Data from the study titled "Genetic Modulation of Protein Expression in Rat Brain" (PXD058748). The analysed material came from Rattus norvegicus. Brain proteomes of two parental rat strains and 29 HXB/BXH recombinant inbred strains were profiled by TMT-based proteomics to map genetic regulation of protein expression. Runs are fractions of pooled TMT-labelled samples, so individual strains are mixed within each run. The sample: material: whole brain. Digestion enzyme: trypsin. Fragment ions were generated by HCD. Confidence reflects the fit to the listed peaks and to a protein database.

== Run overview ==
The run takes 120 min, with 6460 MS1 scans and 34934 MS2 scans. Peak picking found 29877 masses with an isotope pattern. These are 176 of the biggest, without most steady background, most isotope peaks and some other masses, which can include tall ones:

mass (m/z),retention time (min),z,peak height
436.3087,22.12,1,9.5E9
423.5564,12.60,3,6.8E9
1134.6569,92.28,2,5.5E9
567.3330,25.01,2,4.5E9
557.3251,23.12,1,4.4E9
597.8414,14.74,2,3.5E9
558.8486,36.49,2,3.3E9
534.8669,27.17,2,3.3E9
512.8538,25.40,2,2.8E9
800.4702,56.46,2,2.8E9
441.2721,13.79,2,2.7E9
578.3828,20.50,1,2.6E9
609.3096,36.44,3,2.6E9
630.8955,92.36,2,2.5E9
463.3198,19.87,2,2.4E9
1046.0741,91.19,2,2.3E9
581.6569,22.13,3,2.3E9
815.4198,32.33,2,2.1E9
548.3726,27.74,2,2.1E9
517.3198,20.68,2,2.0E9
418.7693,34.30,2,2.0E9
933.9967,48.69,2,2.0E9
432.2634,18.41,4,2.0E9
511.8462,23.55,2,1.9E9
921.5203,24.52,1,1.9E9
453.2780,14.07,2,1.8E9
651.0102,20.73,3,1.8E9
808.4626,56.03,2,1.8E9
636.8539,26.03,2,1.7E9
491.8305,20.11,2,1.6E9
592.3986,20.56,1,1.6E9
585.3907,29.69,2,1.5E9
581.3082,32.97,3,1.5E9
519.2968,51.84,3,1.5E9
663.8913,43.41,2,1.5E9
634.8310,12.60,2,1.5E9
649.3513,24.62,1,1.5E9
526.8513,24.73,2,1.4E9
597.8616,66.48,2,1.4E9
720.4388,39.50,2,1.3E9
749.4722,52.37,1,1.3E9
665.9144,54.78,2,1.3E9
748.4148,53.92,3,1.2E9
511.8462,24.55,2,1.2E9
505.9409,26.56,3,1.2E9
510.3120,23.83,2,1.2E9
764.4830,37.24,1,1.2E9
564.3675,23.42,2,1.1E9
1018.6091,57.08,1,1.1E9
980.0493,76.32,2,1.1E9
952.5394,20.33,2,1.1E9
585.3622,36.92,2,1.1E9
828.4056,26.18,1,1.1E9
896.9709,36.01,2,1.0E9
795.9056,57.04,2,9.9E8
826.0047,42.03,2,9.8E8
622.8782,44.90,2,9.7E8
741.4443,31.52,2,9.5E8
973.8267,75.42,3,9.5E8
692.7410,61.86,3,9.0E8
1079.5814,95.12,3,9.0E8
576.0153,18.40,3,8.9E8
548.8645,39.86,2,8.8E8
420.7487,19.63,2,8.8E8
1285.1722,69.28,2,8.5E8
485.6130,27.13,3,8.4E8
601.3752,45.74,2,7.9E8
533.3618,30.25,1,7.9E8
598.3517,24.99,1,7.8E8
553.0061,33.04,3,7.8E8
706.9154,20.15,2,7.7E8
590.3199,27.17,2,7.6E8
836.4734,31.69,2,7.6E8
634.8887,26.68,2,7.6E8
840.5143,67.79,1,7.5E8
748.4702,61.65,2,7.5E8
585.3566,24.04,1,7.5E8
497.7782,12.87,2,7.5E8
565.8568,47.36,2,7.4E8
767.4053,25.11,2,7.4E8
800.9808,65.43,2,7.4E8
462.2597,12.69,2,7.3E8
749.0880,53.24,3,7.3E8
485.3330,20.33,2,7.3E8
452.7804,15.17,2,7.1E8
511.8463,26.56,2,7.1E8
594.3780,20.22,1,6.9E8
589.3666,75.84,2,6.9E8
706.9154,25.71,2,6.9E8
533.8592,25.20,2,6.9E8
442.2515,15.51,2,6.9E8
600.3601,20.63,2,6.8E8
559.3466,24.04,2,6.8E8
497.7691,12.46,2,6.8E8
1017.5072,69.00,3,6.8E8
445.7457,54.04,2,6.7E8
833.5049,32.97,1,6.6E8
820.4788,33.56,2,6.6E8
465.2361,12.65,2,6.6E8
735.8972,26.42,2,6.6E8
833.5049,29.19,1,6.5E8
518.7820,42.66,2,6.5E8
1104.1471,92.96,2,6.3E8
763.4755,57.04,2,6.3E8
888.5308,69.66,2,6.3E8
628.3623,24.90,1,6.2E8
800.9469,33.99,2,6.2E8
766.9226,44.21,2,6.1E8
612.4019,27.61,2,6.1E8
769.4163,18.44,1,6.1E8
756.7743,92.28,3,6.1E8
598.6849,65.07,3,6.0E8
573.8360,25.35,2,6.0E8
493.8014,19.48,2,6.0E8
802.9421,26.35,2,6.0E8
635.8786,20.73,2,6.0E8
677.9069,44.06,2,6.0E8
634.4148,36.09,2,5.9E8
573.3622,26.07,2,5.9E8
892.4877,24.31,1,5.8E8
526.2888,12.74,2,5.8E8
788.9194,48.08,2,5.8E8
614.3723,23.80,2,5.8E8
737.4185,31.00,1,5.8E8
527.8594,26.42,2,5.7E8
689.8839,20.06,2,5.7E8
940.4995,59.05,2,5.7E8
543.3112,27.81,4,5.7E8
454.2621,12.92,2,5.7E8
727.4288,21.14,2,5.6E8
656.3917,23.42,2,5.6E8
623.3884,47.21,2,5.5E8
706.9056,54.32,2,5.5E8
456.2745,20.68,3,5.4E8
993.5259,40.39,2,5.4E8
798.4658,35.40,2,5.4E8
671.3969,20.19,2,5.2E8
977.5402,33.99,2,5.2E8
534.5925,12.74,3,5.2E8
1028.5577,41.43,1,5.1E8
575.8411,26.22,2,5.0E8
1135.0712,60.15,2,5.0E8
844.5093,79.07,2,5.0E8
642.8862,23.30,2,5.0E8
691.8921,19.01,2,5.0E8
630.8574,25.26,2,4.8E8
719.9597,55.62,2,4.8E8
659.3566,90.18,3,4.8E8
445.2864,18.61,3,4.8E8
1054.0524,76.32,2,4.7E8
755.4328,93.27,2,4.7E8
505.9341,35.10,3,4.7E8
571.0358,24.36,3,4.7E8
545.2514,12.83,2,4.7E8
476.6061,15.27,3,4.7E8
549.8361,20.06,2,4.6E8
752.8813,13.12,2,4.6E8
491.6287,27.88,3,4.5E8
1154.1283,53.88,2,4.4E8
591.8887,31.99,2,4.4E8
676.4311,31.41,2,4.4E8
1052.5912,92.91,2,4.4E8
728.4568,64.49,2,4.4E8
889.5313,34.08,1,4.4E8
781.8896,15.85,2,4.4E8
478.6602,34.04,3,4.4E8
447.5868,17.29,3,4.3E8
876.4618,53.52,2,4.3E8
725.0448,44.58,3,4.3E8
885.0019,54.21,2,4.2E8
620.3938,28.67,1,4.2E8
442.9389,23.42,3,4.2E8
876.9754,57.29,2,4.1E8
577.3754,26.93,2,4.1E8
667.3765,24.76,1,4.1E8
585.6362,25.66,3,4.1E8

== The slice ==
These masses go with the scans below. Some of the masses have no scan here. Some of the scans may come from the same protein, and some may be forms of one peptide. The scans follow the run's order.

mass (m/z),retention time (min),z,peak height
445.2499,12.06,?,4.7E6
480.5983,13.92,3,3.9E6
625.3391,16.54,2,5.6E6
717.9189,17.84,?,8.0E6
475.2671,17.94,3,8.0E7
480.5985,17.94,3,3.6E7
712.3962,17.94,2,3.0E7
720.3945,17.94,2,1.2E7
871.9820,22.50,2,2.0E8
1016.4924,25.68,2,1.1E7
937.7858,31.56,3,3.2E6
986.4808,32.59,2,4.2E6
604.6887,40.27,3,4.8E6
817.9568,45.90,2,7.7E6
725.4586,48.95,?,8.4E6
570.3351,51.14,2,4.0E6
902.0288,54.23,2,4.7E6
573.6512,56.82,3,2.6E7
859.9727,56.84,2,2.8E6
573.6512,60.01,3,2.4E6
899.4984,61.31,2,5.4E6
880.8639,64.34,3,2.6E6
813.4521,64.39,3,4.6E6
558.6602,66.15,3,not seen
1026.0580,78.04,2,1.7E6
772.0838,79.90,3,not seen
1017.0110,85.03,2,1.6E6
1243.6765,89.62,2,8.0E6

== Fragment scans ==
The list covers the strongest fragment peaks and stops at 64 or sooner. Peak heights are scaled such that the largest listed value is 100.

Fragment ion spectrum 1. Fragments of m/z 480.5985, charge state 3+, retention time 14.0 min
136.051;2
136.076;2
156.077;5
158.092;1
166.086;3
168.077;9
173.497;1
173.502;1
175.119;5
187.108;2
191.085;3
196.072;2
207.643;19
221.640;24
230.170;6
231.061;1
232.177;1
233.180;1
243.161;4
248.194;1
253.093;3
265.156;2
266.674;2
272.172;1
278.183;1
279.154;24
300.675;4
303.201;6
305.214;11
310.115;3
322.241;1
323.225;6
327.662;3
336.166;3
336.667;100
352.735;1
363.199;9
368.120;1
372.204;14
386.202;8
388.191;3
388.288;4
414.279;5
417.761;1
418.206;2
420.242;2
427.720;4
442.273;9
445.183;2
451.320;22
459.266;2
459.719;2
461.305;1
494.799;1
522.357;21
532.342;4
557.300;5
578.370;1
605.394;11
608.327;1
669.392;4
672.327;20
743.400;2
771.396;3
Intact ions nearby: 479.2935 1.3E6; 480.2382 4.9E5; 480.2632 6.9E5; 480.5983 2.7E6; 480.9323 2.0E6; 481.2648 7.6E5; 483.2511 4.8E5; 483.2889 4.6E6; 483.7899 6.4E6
Peak identities:
451.320: y1 +K(tmtpro)
522.357: y2 +A
669.392: y3 +M(ox)
442.273: b1 +(tmtpro)-H
221.640: b1^2+
557.300: b2 +D
279.154: b2^2+
672.327: b3 +D
336.667: b3^2+
771.396: b4 +V
386.202: b4^2+
459.719: b5^2+ +M(ox)
605.394: y3-CH4SO
327.662: b3-H2O^2+
414.279: a1
743.400: a4
459.266: prec-CH4SO^3+
231.061: int DD
305.214: tag ion
Candidate: (tmtpro)-HDDVM(ox)AK(tmtpro), 0.99
Source protein: 26S proteasome non-ATPase regulatory subunit 1 (Psmd1, O88761)

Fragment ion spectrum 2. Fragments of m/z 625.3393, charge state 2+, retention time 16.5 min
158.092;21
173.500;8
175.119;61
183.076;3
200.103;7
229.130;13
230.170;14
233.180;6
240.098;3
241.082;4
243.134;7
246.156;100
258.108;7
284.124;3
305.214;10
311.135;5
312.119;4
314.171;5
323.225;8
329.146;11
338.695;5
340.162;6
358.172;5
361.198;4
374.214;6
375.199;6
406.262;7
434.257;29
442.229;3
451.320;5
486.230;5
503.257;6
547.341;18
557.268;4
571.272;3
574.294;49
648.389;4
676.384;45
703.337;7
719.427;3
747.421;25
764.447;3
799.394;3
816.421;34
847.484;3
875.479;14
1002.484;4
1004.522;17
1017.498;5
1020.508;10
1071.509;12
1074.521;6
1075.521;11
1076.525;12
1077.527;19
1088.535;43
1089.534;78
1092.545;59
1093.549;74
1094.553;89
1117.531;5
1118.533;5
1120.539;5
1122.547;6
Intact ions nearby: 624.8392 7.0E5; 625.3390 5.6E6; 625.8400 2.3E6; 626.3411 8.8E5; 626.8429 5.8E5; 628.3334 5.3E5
Peak identities:
175.119: y1 +R
246.156: y2 +A
375.199: y3 +E
503.257: y4 +Q
574.294: y5 +A
703.337: y6 +E
816.421: y7 +L
434.257: b1 +(tmtpro)-E
547.341: b2 +L
676.384: b3 +E
747.421: b4 +A
875.479: b5 +Q
1004.522: b6 +E
158.092: y1-NH3
229.130: y2-NH3
358.172: y3-NH3
486.230: y4-NH3
557.268: y5-NH3
799.394: y7-NH3
406.262: a1
648.389: a3
719.427: a4
847.484: a5
200.103: int AQ
240.098: int QE-H2O
243.134: int LE
258.108: int QE
311.135: int EAQ-H2O
314.171: int LEA
329.146: int EAQ
442.229: int LEAQ
305.214: tag ion
Candidate: (tmtpro)-ELEAQEAR, 0.99
Source protein: RNA polymerase II-associated factor 1 homolog (Paf1, Q4V886)

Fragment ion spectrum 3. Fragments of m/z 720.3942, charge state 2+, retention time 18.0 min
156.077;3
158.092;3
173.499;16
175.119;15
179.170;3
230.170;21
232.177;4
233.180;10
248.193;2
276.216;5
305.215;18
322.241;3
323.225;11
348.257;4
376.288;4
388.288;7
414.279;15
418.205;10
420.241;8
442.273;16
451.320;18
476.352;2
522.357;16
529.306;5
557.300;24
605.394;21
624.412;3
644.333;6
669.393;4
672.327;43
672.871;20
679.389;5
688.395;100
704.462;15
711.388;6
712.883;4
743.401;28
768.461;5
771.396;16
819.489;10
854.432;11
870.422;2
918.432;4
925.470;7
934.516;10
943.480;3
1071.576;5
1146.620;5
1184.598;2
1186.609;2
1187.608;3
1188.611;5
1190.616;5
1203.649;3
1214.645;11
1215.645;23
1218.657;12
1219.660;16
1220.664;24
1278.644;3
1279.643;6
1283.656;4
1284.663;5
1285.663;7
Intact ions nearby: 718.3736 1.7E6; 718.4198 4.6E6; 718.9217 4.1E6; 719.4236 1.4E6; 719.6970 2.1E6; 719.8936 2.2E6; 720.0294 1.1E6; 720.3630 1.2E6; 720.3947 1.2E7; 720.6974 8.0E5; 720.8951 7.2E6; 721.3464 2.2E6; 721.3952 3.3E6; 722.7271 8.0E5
Same neutral mass as scan 1, in a different charge state, but 4 min later. The peaks in common include that scan's b1, b2, b3, b4, y1, y2 and y3.
Peak identities:
451.320: y1 +K(tmtpro)
522.357: y2 +A
669.393: y3 +M(ox)
768.461: y4 +V
442.273: b1 +(tmtpro)-H
557.300: b2 +D
672.327: b3 +D
771.396: b4 +V
918.432: b5 +M(ox)
605.394: y3-CH4SO
704.462: y4-CH4SO
819.489: y5-CH4SO
934.516: y6-CH4SO
854.432: b5-CH4SO
925.470: b6-CH4SO
414.279: a1
529.306: a2
644.333: a3
743.401: a4
688.395: prec-CH4SO^2+
711.388: prec-H2O^2+
305.215: tag ion
Candidate: (tmtpro)-HDDVM(ox)AK(tmtpro), 0.99
Source protein: 26S proteasome non-ATPase regulatory subunit 1 (Psmd1, O88761)

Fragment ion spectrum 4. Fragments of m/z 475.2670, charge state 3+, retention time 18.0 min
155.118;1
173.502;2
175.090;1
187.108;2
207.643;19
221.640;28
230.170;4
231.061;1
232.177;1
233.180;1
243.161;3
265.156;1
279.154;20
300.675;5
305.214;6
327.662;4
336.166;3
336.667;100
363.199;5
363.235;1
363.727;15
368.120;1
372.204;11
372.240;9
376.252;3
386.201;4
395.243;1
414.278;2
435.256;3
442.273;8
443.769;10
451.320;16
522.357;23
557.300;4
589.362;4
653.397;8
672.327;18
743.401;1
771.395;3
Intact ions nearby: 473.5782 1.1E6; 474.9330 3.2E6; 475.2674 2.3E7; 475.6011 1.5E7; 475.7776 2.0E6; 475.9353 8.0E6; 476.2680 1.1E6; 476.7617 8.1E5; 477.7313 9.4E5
Compared with scan 1, this peptide measures about 15.99 Da lighter. Recurring here: scan 1's b2, b2^2+, b3, b3^2+, b4, b4^2+, y1 and y2. Shifted by that mass: scan 1's y3 to 653.397.
Peak identities:
451.320: y1 +K(tmtpro)
522.357: y2 +A
653.397: y3 +M
442.273: b1 +(tmtpro)-H
221.640: b1^2+
557.300: b2 +D
279.154: b2^2+
672.327: b3 +D
336.667: b3^2+
771.395: b4 +V
386.201: b4^2+
327.662: b3-H2O^2+
414.278: a1
743.401: a4
231.061: int DD
305.214: tag ion
Candidate: (tmtpro)-HDDVMAK(tmtpro), 0.98
Source protein: 26S proteasome non-ATPase regulatory subunit 1 (Psmd1, O88761)

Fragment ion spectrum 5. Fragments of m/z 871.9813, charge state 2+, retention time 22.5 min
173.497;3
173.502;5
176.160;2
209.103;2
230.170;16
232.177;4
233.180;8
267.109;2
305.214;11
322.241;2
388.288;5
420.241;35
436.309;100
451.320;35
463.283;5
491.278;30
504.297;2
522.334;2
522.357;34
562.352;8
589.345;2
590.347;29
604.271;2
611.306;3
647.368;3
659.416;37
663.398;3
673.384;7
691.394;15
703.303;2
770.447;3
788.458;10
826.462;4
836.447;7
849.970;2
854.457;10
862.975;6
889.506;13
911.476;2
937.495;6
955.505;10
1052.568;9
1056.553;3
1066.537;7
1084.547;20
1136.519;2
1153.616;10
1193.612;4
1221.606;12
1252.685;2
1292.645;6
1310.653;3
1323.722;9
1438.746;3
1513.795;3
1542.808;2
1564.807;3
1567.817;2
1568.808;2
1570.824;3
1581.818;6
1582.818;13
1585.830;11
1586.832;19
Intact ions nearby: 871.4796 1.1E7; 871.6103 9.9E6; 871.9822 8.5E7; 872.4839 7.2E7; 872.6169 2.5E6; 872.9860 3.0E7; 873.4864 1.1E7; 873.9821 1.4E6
Peak identities:
451.320: y1 +K(tmtpro)
522.357: y2 +A
659.416: y3 +H
788.458: y4 +E
889.506: y5 +T
1052.568: y6 +Y
1153.616: y7 +T
1252.685: y8 +V
1323.722: y9 +A
420.241: b1 +(tmtpro)-D
491.278: b2 +A
590.347: b3 +V
691.394: b4 +T
854.457: b5 +Y
955.505: b6 +T
1084.547: b7 +E
1221.606: b8 +H
611.306: b8^2+
1292.645: b9 +A
770.447: y4-H2O
673.384: b4-H2O
836.447: b5-H2O
937.495: b6-H2O
1066.537: b7-H2O
463.283: a2
562.352: a3
663.398: a4
826.462: a5
1056.553: a7
1193.612: a8
862.975: prec-H2O^2+
209.103: int HA
267.109: int EH
305.214: tag ion
Candidate: (tmtpro)-DAVTYTEHAK(tmtpro), 0.99
Source protein: Histone H4 (H4c2, P62804)

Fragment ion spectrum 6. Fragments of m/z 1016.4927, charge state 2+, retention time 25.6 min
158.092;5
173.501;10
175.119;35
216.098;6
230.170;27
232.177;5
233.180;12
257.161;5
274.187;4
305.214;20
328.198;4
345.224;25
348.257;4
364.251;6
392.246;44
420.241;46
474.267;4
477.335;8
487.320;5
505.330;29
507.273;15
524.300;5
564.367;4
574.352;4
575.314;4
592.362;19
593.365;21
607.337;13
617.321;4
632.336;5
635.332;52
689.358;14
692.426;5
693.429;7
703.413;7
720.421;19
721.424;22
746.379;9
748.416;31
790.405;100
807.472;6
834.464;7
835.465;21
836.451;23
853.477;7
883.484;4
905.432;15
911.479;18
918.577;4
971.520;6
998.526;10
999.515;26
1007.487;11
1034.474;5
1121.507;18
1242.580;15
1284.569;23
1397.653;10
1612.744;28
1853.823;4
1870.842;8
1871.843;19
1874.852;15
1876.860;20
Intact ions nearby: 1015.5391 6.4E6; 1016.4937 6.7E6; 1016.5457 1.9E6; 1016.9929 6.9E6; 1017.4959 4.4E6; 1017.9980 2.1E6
Peak identities:
175.119: y1 +R
274.187: y2 +V
345.224: y3 +A
474.267: y4 +E
575.314: y5 +T
632.336: y6 +G
689.358: y7 +G
790.405: y8 +T
905.432: y9 +D
1034.474: y10 +E
1121.507: y11 +S
1284.569: y12 +Y
1397.653: y13 +I
1612.744: y15 +SQ
420.241: b1 +(tmtpro)-D
507.273: b2 +S
635.332: b3 +Q
748.416: b4 +I
911.479: b5 +Y
1242.580: b8 +SED
158.092: y1-NH3
257.161: y2-NH3
328.198: y3-NH3
617.321: b3-H2O
392.246: a1
607.337: a3
720.421: a4
883.484: a5
1007.487: prec-H2O^2+
216.098: int SQ
305.214: tag ion
Candidate: (tmtpro)-DSQIYSEDTGGTEAVR, 0.99
Source protein: Non-lysosomal glucosylceramidase (Gba2, Q5M868)

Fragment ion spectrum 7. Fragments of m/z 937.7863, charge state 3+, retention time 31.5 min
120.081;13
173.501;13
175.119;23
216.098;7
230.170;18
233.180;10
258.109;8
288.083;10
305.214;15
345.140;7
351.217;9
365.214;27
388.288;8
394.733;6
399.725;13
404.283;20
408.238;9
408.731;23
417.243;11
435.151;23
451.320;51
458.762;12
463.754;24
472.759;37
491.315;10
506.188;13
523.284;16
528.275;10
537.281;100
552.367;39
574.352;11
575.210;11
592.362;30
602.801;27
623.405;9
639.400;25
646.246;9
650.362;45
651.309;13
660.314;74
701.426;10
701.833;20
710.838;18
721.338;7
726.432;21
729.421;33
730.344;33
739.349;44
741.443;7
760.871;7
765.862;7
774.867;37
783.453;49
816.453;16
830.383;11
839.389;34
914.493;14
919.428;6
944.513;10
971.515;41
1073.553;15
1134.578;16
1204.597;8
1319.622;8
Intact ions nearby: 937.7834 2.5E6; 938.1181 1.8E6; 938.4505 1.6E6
Peak identities:
451.320: y1 +K(tmtpro)
552.367: y2 +T
639.400: y3 +S
726.432: y4 +S
783.453: y5 +G
914.493: y6 +M
971.515: y7 +G
1134.578: y8 +Y
404.283: b1 +(tmtpro)-V
491.315: b2 +S
592.362: b3 +T
729.421: b4 +H
365.214: b4^2+
816.453: b5 +S
408.731: b5^2+
944.513: b6 +Q
472.759: b6^2+
1073.553: b7 +E
537.281: b7^2+
1204.597: b8 +M
602.801: b8^2+
1319.622: b9 +D
660.314: b9^2+
710.838: b10^2+ +T
739.349: b11^2+ +G
774.867: b12^2+ +A
839.389: b13^2+ +E
574.352: b3-H2O
399.725: b5-H2O^2+
463.754: b6-H2O^2+
528.275: b7-H2O^2+
651.309: b9-H2O^2+
701.833: b10-H2O^2+
730.344: b11-H2O^2+
765.862: b12-H2O^2+
830.383: b13-H2O^2+
701.426: a4
216.098: int SQ
258.109: int QE
345.140: int SQE
305.214: tag ion
Candidate: (tmtpro)-VSTHSQEMDTGAEYGMGSSTK(tmtpro), 0.99
Source protein: non-specific serine/threonine protein kinase (Tnik, A0A0G2K490)

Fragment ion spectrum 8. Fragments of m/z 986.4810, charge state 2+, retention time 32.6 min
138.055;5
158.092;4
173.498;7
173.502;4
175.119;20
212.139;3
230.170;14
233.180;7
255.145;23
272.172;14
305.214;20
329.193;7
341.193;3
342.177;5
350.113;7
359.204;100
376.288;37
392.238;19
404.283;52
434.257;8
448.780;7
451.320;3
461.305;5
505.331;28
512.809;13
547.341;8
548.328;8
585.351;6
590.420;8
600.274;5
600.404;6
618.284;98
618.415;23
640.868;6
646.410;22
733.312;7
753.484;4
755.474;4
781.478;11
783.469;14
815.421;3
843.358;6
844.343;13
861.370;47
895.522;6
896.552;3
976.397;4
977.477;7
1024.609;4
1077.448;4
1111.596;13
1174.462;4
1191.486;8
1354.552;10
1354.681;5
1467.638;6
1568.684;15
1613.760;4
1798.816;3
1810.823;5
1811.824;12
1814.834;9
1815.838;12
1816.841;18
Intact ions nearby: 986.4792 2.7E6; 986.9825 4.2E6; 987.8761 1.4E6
Peak identities:
175.119: y1 +R
272.172: y2 +P
359.204: y3 +S
618.284: y6 +GSD
733.312: y7 +D
861.370: y8 +Q
976.397: y9 +D
1077.448: y10 +T
1191.486: y11 +N
1354.552: y12 +Y
1467.638: y13 +L
1568.684: y14 +T
404.283: b1 +(tmtpro)-V
505.331: b2 +T
618.415: b3 +L
781.478: b4 +Y
895.522: b5 +N
1111.596: b7 +TD
1354.681: b9 +QD
1613.760: b12 +GSD
158.092: y1-NH3
255.145: y2-NH3
341.193: y3-H2O
342.177: y3-NH3
600.274: y6-H2O
843.358: y8-H2O
844.343: y8-NH3
1174.462: y11-NH3
600.404: b3-H2O
376.288: a1
590.420: a3
753.484: a4
977.477: prec-H2O^2+
305.214: tag ion
Candidate: (tmtpro)-VTLYNTDQDGSDSPR, 0.99
Source protein: Forkhead box J3 (Foxj3, A0ABK0LWJ7)

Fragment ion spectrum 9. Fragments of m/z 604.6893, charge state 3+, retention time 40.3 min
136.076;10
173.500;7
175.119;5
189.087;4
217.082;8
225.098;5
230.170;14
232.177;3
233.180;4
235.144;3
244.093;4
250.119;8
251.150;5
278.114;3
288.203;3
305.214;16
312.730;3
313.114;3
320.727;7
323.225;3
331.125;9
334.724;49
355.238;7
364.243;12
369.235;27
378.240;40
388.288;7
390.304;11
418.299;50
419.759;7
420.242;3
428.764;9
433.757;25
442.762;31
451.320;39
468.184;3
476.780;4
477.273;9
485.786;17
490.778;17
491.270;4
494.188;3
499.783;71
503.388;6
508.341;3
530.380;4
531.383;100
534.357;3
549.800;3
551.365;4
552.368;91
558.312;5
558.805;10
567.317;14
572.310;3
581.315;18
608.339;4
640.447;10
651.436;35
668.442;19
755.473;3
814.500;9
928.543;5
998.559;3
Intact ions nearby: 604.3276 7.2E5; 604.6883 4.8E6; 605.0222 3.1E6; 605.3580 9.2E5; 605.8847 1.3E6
Peak identities:
451.320: y1 +K(tmtpro)
552.368: y2 +T
651.436: y3 +V
814.500: y4 +Y
928.543: y5 +N
418.299: b1 +(tmtpro)-L
531.383: b2 +L
668.442: b3 +H
334.724: b3^2+
755.473: b4 +S
378.240: b4^2+
442.762: b5^2+ +E
998.559: b6 +N
499.783: b6^2+
581.315: b7^2+ +Y
534.357: y2-H2O
369.235: b4-H2O^2+
433.757: b5-H2O^2+
490.778: b6-H2O^2+
491.270: b6-NH3^2+
572.310: b7-H2O^2+
390.304: a1
503.388: a2
640.447: a3
189.087: int SE-CO
217.082: int SE
225.098: int HS
244.093: int EN
250.119: int NY-CO
251.150: int LH
278.114: int NY
313.114: int SEN-H2O
331.125: int SEN
468.184: int HSEN
494.188: int SENY
136.076: immonium Y
305.214: tag ion
Candidate: (tmtpro)-LLHSENYVTK(tmtpro), 0.99
Source protein: Calcium binding protein 39 (Cab39, A0A0G2JZH0)

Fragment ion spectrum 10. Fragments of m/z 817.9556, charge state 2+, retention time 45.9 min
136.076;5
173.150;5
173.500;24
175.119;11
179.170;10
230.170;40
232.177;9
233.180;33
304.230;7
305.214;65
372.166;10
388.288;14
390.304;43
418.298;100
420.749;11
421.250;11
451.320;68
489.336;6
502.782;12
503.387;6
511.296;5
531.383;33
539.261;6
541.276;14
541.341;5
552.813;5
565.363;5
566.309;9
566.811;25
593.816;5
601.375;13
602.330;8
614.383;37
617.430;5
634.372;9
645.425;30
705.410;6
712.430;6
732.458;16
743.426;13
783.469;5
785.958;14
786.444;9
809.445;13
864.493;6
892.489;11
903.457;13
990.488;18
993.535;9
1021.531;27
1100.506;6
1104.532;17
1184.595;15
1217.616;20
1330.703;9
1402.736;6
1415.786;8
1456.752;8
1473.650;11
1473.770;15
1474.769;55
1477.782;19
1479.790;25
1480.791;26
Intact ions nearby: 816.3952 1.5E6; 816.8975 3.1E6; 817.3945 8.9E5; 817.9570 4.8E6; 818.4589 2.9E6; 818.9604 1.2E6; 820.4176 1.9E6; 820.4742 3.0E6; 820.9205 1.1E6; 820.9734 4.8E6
Peak identities:
451.320: y1 +K(tmtpro)
614.383: y2 +Y
743.426: y3 +E
903.457: y4 +C(cam)
990.488: y5 +S
1104.532: y6 +N
1217.616: y7 +L
418.298: b1 +(tmtpro)-L
531.383: b2 +L
645.425: b3 +N
732.458: b4 +S
892.489: b5 +C(cam)
1021.531: b6 +E
1184.595: b7 +Y
390.304: a1
503.387: a2
617.430: a3
864.493: a5
993.535: a6
809.445: prec-NH3^2+
136.076: immonium Y
305.214: tag ion
Candidate: (tmtpro)-LLNSC(cam)EYK(tmtpro), 0.99
Source protein: T-kininogen 1 (Map1, P01048) (or a close relative)

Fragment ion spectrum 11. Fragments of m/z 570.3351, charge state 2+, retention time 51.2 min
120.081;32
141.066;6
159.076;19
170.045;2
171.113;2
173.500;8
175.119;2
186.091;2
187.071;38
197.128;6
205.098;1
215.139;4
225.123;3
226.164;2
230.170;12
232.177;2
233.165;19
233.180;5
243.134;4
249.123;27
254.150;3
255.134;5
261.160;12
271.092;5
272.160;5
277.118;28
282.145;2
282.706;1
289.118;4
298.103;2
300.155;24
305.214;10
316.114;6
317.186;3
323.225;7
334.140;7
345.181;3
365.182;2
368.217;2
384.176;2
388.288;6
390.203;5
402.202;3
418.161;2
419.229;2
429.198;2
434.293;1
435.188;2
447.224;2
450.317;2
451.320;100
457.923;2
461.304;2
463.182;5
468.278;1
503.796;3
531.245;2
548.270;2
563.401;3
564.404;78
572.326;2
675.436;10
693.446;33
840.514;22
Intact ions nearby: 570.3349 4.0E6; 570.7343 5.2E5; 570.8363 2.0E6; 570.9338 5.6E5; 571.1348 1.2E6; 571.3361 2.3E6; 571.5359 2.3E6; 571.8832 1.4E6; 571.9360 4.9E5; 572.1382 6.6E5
Peak identities:
451.320: y1 +K(tmtpro)
564.404: y2 +L
693.446: y3 +E
277.118: b2 +(ac)-SF
390.203: b3 +L
447.224: b4 +G
434.293: y1-NH3
675.436: y3-H2O
249.123: a2
419.229: a4
159.076: int GE-CO
171.113: int LG
187.071: int GE
215.139: int EL-CO
225.123: int EL-H2O
233.165: int FL-CO
243.134: int EL
261.160: int FL
282.145: int LGE-H2O
300.155: int LGE
120.081: immonium F
305.214: tag ion
Candidate: (ac)-SFLGELK(tmtpro), 0.50 / (ac)-SFLGLEK(tmtpro), 0.25 / anything else, 0.25
Two adjacent residues could be the other way round.

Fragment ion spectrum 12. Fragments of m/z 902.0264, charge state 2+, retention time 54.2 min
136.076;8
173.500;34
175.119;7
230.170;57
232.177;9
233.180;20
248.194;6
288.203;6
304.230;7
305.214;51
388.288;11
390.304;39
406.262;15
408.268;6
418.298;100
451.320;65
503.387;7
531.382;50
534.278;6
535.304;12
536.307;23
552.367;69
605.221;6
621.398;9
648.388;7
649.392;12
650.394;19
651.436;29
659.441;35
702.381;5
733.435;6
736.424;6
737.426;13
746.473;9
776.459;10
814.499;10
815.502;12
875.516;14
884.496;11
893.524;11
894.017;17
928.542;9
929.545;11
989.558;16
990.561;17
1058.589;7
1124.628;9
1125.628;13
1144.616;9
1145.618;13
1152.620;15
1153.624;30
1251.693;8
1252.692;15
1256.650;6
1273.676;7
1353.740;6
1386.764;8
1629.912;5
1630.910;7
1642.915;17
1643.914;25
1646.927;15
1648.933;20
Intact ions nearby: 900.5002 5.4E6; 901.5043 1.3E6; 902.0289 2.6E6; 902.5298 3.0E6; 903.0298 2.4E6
Peak identities:
451.320: y1 +K(tmtpro)
552.367: y2 +T
651.436: y3 +V
814.499: y4 +Y
928.542: y5 +N
1144.616: y7 +SE
418.298: b1 +(tmtpro)-L
531.382: b2 +L
659.441: b3 +Q
746.473: b4 +S
875.516: b5 +E
989.558: b6 +N
1152.620: b7 +Y
1251.693: b8 +V
390.304: a1
503.387: a2
1124.628: a7
136.076: immonium Y
305.214: tag ion
990.561: b6 M+1
Candidate: (tmtpro)-LLQSENYVTK(tmtpro), 0.99
Source protein: a variant or close relative of Calcium binding protein 39 (Cab39, A0A0G2JZH0)

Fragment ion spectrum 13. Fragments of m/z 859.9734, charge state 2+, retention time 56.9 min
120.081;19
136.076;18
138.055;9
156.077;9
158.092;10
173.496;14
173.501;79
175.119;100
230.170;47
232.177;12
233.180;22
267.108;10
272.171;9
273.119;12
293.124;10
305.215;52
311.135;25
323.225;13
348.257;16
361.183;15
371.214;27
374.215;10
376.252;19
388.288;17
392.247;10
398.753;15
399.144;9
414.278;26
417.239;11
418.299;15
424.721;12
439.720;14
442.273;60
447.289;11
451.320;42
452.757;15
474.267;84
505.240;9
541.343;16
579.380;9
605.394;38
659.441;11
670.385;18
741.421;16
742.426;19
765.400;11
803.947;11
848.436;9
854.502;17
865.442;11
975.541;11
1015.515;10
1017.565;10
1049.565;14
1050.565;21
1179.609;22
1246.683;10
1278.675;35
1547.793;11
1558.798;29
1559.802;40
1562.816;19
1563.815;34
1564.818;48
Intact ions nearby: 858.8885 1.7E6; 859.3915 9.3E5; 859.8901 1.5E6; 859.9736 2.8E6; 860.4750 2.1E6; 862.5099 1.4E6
Peak identities:
175.119: y1 +R
361.183: y3 +AD
474.267: y4 +I
865.442: y7 +YID
1049.565: y9 +AI
442.273: b1 +(tmtpro)-H
541.343: b2 +V
670.385: b3 +E
741.421: b4 +A
854.502: b5 +I
1017.565: b6 +Y
158.092: y1-NH3
273.119: y2-NH3
414.278: a1
136.076: immonium Y
305.215: tag ion
Candidate: (tmtpro)-HVEAIYIDIADR, 0.99
Source protein: Phosphatidylinositol transfer protein alpha isoform (Pitpna, P16446)

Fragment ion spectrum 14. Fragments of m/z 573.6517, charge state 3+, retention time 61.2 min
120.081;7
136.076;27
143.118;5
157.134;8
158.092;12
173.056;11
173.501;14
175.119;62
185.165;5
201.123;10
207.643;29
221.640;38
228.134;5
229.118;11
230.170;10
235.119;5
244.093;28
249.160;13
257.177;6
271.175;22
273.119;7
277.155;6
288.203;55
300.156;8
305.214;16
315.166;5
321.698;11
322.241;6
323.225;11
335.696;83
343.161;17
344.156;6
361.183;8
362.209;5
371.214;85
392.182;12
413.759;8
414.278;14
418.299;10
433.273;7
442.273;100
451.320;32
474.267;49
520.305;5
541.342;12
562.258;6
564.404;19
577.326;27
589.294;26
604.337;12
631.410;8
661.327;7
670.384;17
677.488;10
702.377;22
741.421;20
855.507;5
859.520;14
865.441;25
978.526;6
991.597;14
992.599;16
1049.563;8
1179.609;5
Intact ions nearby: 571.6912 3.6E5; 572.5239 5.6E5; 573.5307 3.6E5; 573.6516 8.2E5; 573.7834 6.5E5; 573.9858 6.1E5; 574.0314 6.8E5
Same neutral mass as scan 13, in a different charge state, but 4 min later. Shared peaks include scan 13's b2, b3, b4, y1, y3, y4, y7 and y9.
Peak identities:
175.119: y1 +R
361.183: y3 +AD
474.267: y4 +I
589.294: y5 +D
702.377: y6 +I
865.441: y7 +Y
978.526: y8 +I
1049.563: y9 +A
442.273: b1 +(tmtpro)-H
221.640: b1^2+
541.342: b2 +V
271.175: b2^2+
670.384: b3 +E
335.696: b3^2+
741.421: b4 +A
371.214: b4^2+
158.092: y1-NH3
273.119: y2-NH3
344.156: y3-NH3
362.209: b4-H2O^2+
414.278: a1
201.123: int VE-CO
229.118: int VE
249.160: int IY-CO
277.155: int IY
300.156: int VEA
392.182: int YID
136.076: immonium Y
305.214: tag ion
Candidate: (tmtpro)-HVEAIYIDIADR, 0.99
Source protein: Phosphatidylinositol transfer protein alpha isoform (Pitpna, P16446)

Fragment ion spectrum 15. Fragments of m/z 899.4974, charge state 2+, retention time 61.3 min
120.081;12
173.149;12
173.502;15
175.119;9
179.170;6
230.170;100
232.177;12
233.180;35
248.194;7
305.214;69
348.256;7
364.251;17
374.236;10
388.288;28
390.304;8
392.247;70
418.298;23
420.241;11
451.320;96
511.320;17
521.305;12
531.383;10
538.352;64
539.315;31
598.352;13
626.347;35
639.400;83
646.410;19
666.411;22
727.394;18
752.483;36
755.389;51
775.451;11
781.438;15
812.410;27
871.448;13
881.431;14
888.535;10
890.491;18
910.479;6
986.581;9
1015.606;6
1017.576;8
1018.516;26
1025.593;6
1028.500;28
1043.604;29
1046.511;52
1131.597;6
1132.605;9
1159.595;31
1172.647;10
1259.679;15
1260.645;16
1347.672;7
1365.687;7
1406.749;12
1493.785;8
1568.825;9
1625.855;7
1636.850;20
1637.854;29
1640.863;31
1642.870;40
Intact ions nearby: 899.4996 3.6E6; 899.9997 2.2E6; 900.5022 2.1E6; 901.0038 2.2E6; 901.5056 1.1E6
Peak identities:
451.320: y1 +K(tmtpro)
538.352: y2 +S
639.400: y3 +T
752.483: y4 +L
986.581: y6 +SF
1043.604: y7 +G
1172.647: y8 +E
1259.679: y9 +S
1406.749: y10 +F
392.247: b1 +(tmtpro)-S
539.315: b2 +F
626.347: b3 +S
755.389: b4 +E
812.410: b5 +G
1046.511: b7 +SF
1159.595: b8 +L
1260.645: b9 +T
1347.672: b10 +S
1025.593: y7-H2O
521.305: b2-H2O
881.431: b6-H2O
1028.500: b7-H2O
364.251: a1
511.320: a2
598.352: a3
727.394: a4
1018.516: a7
1131.597: a8
890.491: prec-H2O^2+
120.081: immonium F
305.214: tag ion
Candidate: (tmtpro)-SFSEGSFLTSK(tmtpro), 0.99
Source protein: Oxysterol-binding protein (Osbp2, D3ZHG4)

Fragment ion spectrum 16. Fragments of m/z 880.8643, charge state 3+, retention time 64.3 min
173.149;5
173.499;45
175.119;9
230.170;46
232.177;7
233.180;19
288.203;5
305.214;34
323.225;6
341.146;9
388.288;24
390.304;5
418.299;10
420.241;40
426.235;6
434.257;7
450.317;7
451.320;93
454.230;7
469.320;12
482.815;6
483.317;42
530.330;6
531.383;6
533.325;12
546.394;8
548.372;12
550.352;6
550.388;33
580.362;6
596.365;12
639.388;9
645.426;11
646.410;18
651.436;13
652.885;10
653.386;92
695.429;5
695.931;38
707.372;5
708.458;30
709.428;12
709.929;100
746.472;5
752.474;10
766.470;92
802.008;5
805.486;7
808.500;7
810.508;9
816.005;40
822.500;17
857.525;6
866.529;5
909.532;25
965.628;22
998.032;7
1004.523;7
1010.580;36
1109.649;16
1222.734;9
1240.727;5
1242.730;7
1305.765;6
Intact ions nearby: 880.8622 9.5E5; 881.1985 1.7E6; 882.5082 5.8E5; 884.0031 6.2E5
Peak identities:
451.320: y1 +K(tmtpro)
550.388: y2 +V
651.436: y3 +T
708.458: y4 +G
822.500: y5 +N
909.532: y6 +S
1010.580: y7 +T
1109.649: y8 +V
1222.734: y9 +L
420.241: b1 +(tmtpro)-D
533.325: b2 +L
965.628: b3 +K(tmtpro)
483.317: b3^2+
596.365: b5^2+ +PE
1305.765: b6 +N
653.386: b6^2+
709.929: b7^2+ +I
766.470: b8^2+ +L
816.005: b9^2+ +V
866.529: b10^2+ +T
857.525: b10-H2O^2+
341.146: int PEN
454.230: int PENI
546.394: int LK(tmtpro)
305.214: tag ion
Candidate: (tmtpro)-DLK(tmtpro)PENILVTSNGTVK(tmtpro), 0.99
Source protein: Cyclin-dependent kinase 4 (Cdk4, P35426)

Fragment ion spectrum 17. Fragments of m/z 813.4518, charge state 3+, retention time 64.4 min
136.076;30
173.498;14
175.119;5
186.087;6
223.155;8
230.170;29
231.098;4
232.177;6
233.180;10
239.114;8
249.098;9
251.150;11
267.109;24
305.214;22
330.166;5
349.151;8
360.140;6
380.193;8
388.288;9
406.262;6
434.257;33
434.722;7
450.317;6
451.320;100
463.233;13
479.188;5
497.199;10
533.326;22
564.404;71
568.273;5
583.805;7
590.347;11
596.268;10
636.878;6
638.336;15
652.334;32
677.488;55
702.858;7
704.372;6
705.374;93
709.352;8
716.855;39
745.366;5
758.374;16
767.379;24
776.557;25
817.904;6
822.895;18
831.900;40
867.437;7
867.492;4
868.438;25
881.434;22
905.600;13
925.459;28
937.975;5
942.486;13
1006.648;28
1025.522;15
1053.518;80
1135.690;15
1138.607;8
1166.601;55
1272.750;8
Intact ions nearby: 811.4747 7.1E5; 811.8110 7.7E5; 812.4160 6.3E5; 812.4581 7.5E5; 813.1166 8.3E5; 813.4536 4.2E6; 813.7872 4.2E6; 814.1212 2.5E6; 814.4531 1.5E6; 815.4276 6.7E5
Peak identities:
451.320: y1 +K(tmtpro)
564.404: y2 +L
677.488: y3 +L
776.557: y4 +V
905.600: y5 +E
1006.648: y6 +T
1135.690: y7 +E
1272.750: y8 +H
636.878: y8^2+
867.492: y12^2+
434.257: b1 +(tmtpro)-E
533.326: b2 +V
590.347: b3 +G
705.374: b4 +D
868.438: b5 +Y
925.459: b6 +G
1053.518: b7 +Q
1166.601: b8 +L
652.334: b9^2+ +H
716.855: b10^2+ +E
767.379: b11^2+ +T
831.900: b12^2+ +E
881.434: b13^2+ +V
937.975: b14^2+ +L
758.374: b11-H2O^2+
822.895: b12-H2O^2+
406.262: a1
1025.522: a7
1138.607: a8
186.087: int GQ
223.155: int LH-CO
231.098: int ET
239.114: int HE-CO
249.098: int HE-H2O
251.150: int LH
267.109: int HE
330.166: int TEV
349.151: int YGQ
360.140: int ETE
380.193: int LHE
497.199: int HETE
136.076: immonium Y
305.214: tag ion
Candidate: (tmtpro)-EVGDYGQLHETEVLLK(tmtpro), 0.99
Source protein: Tyrosine-protein kinase JAK2 (Jak2, Q62689)

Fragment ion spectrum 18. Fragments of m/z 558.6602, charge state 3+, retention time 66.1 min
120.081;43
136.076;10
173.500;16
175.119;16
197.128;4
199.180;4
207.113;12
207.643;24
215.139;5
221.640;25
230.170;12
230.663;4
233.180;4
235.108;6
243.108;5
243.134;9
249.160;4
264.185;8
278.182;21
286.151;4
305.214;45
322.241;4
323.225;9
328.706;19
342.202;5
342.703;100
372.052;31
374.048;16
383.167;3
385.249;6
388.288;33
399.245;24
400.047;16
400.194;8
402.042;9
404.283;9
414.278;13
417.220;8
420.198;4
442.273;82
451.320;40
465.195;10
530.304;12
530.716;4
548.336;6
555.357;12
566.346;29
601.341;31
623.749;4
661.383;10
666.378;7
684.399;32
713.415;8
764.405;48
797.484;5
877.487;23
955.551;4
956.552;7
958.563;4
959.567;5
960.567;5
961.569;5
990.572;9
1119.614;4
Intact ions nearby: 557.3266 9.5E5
Peak identities:
175.119: y1 +R
417.220: y3 +NQ
530.304: y4 +I
601.341: y5 +A
764.405: y6 +Y
877.487: y7 +I
990.572: y8 +I
1119.614: y9 +E
442.273: b1 +(tmtpro)-H
221.640: b1^2+
555.357: b2 +L
278.182: b2^2+
684.399: b3 +E
342.703: b3^2+
797.484: b4 +I
399.245: b4^2+
286.151: y2-NH3
400.194: y3-NH3
414.278: a1
207.113: int YA-CO
215.139: int LE-CO
235.108: int YA
243.108: int NQ
243.134: int LE
136.076: immonium Y
305.214: tag ion
Candidate: (tmtpro)-HLEIIYAINQR, 0.99
Source protein: Glycogen phosphorylase, brain form (Pygb, P53534)

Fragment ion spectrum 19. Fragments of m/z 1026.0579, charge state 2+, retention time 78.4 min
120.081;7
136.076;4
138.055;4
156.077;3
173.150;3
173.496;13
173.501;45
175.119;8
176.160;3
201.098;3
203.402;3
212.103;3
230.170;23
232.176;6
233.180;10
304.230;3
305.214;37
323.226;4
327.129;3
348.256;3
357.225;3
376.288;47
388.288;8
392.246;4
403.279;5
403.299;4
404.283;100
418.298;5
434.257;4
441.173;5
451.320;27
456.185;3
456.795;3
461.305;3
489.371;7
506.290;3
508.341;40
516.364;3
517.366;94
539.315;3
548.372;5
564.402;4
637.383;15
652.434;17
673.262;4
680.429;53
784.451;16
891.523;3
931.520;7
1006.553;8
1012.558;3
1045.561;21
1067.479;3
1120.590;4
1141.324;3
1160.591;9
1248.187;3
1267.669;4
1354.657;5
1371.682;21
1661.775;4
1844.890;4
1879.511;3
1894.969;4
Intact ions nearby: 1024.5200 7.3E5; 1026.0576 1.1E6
Peak identities:
451.320: y1 +K(tmtpro)
508.341: y2 +G
637.383: y3 +E
784.451: y4 +F
931.520: y5 +F
1045.561: y6 +N
1160.591: y7 +D
1371.682: y9 +PN
404.283: b1 +(tmtpro)-V
517.366: b2 +L
680.429: b3 +Y
891.523: b5 +PN
1006.553: b6 +D
1120.590: b7 +N
1267.669: b8 +F
1354.657: y9-NH3
376.288: a1
489.371: a2
652.434: a3
212.103: int PN
327.129: int PND
441.173: int PNDN
120.081: immonium F
136.076: immonium Y
305.214: tag ion
Candidate: (tmtpro)-VLYPNDNFFEGK(tmtpro), 0.99
Source protein: Glycogen phosphorylase, brain form (Pygb, P53534) (or a close relative)

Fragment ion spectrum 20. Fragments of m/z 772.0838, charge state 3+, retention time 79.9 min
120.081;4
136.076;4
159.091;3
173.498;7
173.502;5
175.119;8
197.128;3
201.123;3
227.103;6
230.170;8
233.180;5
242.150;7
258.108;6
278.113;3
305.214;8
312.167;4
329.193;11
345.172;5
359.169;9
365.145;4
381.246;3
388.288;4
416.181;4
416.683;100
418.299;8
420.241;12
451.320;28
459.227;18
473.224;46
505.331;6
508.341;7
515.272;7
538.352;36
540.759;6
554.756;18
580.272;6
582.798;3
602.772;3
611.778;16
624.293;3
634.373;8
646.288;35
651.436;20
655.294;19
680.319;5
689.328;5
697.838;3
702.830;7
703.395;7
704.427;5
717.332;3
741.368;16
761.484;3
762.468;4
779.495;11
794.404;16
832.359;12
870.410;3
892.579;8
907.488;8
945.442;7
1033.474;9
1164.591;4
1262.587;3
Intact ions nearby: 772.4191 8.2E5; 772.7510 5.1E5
Peak identities:
451.320: y1 +K(tmtpro)
538.352: y2 +S
651.436: y3 +L
779.495: y4 +Q
892.579: y5 +L
420.241: b1 +(tmtpro)-D
580.272: b2 +C(cam)
717.332: b3 +H
359.169: b3^2+
832.359: b4 +D
416.683: b4^2+
945.442: b5 +I
473.224: b5^2+
554.756: b6^2+ +Y
611.778: b7^2+ +N
655.294: b8^2+ +S
761.484: y4-H2O
762.468: y4-NH3
381.246: y4-H2O^2+
602.772: b7-H2O^2+
646.288: b8-H2O^2+
702.830: b9-H2O^2+
201.123: int SL
242.150: int LQ
278.113: int YN
365.145: int YNS
136.076: immonium Y
305.214: tag ion
Candidate: (tmtpro)-DC(cam)HDIYNSLLQLSK(tmtpro), 0.99
Source protein: Myotubularin related protein 6 (Mtmr6, A0A8I6AFC4)

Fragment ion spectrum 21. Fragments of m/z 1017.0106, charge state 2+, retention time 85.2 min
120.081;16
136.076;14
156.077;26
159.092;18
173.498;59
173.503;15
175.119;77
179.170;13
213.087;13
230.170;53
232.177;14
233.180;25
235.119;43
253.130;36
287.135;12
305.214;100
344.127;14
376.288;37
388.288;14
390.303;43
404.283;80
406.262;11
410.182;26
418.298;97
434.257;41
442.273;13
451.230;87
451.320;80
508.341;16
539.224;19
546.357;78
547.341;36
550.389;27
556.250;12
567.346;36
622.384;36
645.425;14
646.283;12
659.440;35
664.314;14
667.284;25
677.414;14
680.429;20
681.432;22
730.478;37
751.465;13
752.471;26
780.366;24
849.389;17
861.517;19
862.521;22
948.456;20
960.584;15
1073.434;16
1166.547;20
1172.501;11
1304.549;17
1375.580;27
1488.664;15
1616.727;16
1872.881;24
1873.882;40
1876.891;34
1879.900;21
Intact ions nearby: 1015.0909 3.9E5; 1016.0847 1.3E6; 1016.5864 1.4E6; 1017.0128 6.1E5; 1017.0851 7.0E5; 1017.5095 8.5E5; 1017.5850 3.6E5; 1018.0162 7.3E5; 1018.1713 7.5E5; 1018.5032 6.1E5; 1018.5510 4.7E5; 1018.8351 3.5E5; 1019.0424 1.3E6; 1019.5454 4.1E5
Peak identities:
175.119: y1 +R
451.230: y3 +FE
1073.434: y8
1172.501: y9 +V
418.298: b1 +(tmtpro)-L
546.357: b2 +Q
659.440: b3 +L
730.478: b4 +A
861.517: b5 +M
960.584: b6 +V
287.135: y2-NH3
646.283: y5-NH3
390.303: a1
120.081: immonium F
136.076: immonium Y
305.214: tag ion
Candidate: (tmtpro)-LQLAMVC(cam)YSPDFER, 0.99
Source protein: Glutathione S-transferase Mu 2 (Gstm2, P08010)

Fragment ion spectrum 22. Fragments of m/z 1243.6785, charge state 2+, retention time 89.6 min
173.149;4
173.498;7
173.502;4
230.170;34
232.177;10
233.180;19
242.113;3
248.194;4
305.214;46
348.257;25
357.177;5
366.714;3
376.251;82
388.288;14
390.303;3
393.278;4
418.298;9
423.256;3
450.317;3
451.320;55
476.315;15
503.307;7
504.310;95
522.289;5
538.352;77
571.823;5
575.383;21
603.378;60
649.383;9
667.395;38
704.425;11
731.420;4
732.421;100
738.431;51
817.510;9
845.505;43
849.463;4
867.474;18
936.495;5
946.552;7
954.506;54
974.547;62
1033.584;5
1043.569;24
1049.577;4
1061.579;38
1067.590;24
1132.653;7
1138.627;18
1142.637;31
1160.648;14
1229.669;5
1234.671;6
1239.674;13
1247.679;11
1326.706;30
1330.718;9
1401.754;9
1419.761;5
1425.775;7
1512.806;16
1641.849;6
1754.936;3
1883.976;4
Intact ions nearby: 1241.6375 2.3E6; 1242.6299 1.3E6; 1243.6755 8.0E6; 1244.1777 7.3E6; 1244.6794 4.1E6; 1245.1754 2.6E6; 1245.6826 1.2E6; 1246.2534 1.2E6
Peak identities:
451.320: y1 +K(tmtpro)
538.352: y2 +S
667.395: y3 +E
738.431: y4 +A
867.474: y5 +E
954.506: y6 +S
1067.590: y7 +L
1138.627: y8 +A
1239.674: y9 +T
1326.706: y10 +S
1425.775: y11 +V
1512.806: y12 +S
1641.849: y13 +E
1754.936: y14 +L
1883.976: y15 +E
376.251: b1 +(tmtpro)-A
504.310: b2 +Q
603.378: b3 +V
732.421: b4 +E
845.505: b5 +L
974.547: b6 +E
1061.579: b7 +S
1160.648: b8 +V
1247.679: b9 +S
1419.761: b11 +TA
649.383: y3-H2O
849.463: y5-H2O
936.495: y6-H2O
1049.577: y7-H2O
1043.569: b7-H2O
1142.637: b8-H2O
1229.669: b9-H2O
1330.718: b10-H2O
1401.754: b11-H2O
348.257: a1
476.315: a2
575.383: a3
704.425: a4
817.510: a5
946.552: a6
1033.584: a7
1132.653: a8
1234.671: prec-H2O^2+
357.177: int QVE
305.214: tag ion
Candidate: (tmtpro)-AQVELESVSTALSEAESK(tmtpro), 0.99
Source protein: Myosin heavy chain 14 (Myh14, A0A8I6A9A3)

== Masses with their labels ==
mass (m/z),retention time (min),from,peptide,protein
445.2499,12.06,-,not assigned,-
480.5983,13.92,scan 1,(tmtpro)-HDDVM(ox)AK(tmtpro),Psmd1
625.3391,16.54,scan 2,(tmtpro)-ELEAQEAR,Paf1
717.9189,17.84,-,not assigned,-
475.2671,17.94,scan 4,(tmtpro)-HDDVMAK(tmtpro),Psmd1
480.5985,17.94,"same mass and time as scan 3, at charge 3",(tmtpro)-HDDVM(ox)AK(tmtpro),Psmd1
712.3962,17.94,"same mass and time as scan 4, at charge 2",(tmtpro)-HDDVMAK(tmtpro),Psmd1
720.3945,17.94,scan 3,(tmtpro)-HDDVM(ox)AK(tmtpro),Psmd1
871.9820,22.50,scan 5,(tmtpro)-DAVTYTEHAK(tmtpro),H4c2
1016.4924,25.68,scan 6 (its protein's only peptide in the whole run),(tmtpro)-DSQIYSEDTGGTEAVR,Gba2 (rests on one peptide)
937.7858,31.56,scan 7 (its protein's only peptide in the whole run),(tmtpro)-VSTHSQEMDTGAEYGMGSSTK(tmtpro),Tnik (rests on one peptide)
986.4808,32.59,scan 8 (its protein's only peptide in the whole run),(tmtpro)-VTLYNTDQDGSDSPR,Foxj3 (rests on one peptide)
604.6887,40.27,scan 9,(tmtpro)-LLHSENYVTK(tmtpro),Cab39
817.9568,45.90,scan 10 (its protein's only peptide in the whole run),(tmtpro)-LLNSC(cam)EYK(tmtpro),Map1 (or a close relative) (rests on one peptide)
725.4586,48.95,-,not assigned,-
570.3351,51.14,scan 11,(ac)-SFLGELK(tmtpro) (only a guess),-
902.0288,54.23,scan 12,(tmtpro)-LLQSENYVTK(tmtpro),a variant or close relative of Cab39
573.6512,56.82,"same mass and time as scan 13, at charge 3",(tmtpro)-HVEAIYIDIADR,Pitpna
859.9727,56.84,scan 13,(tmtpro)-HVEAIYIDIADR,Pitpna
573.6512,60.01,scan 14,(tmtpro)-HVEAIYIDIADR,Pitpna
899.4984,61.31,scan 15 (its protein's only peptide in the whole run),(tmtpro)-SFSEGSFLTSK(tmtpro),Osbp2 (rests on one peptide)
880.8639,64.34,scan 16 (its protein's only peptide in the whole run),(tmtpro)-DLK(tmtpro)PENILVTSNGTVK(tmtpro),Cdk4 (rests on one peptide)
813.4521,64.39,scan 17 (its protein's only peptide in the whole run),(tmtpro)-EVGDYGQLHETEVLLK(tmtpro),Jak2 (rests on one peptide)
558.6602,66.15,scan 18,(tmtpro)-HLEIIYAINQR,Pygb
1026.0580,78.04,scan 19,(tmtpro)-VLYPNDNFFEGK(tmtpro),Pygb (or a close relative)
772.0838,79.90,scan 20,(tmtpro)-DC(cam)HDIYNSLLQLSK(tmtpro),Mtmr6
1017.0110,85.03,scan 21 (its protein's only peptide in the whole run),(tmtpro)-LQLAMVC(cam)YSPDFER,Gstm2 (rests on one peptide)
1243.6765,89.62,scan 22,(tmtpro)-AQVELESVSTALSEAESK(tmtpro),Myh14

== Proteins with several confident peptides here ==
- Scans 9 and 12: 2 peptides of Calcium binding protein 39 (Cab39, A0A0G2JZH0) or of its close relatives.
- Scans 18 and 19: 2 peptides of Glycogen phosphorylase, brain form (Pygb, P53534). These scans cover residues 279-290 and 400-410 of its 838 residues. 1 of the peptides could also come from a close relative.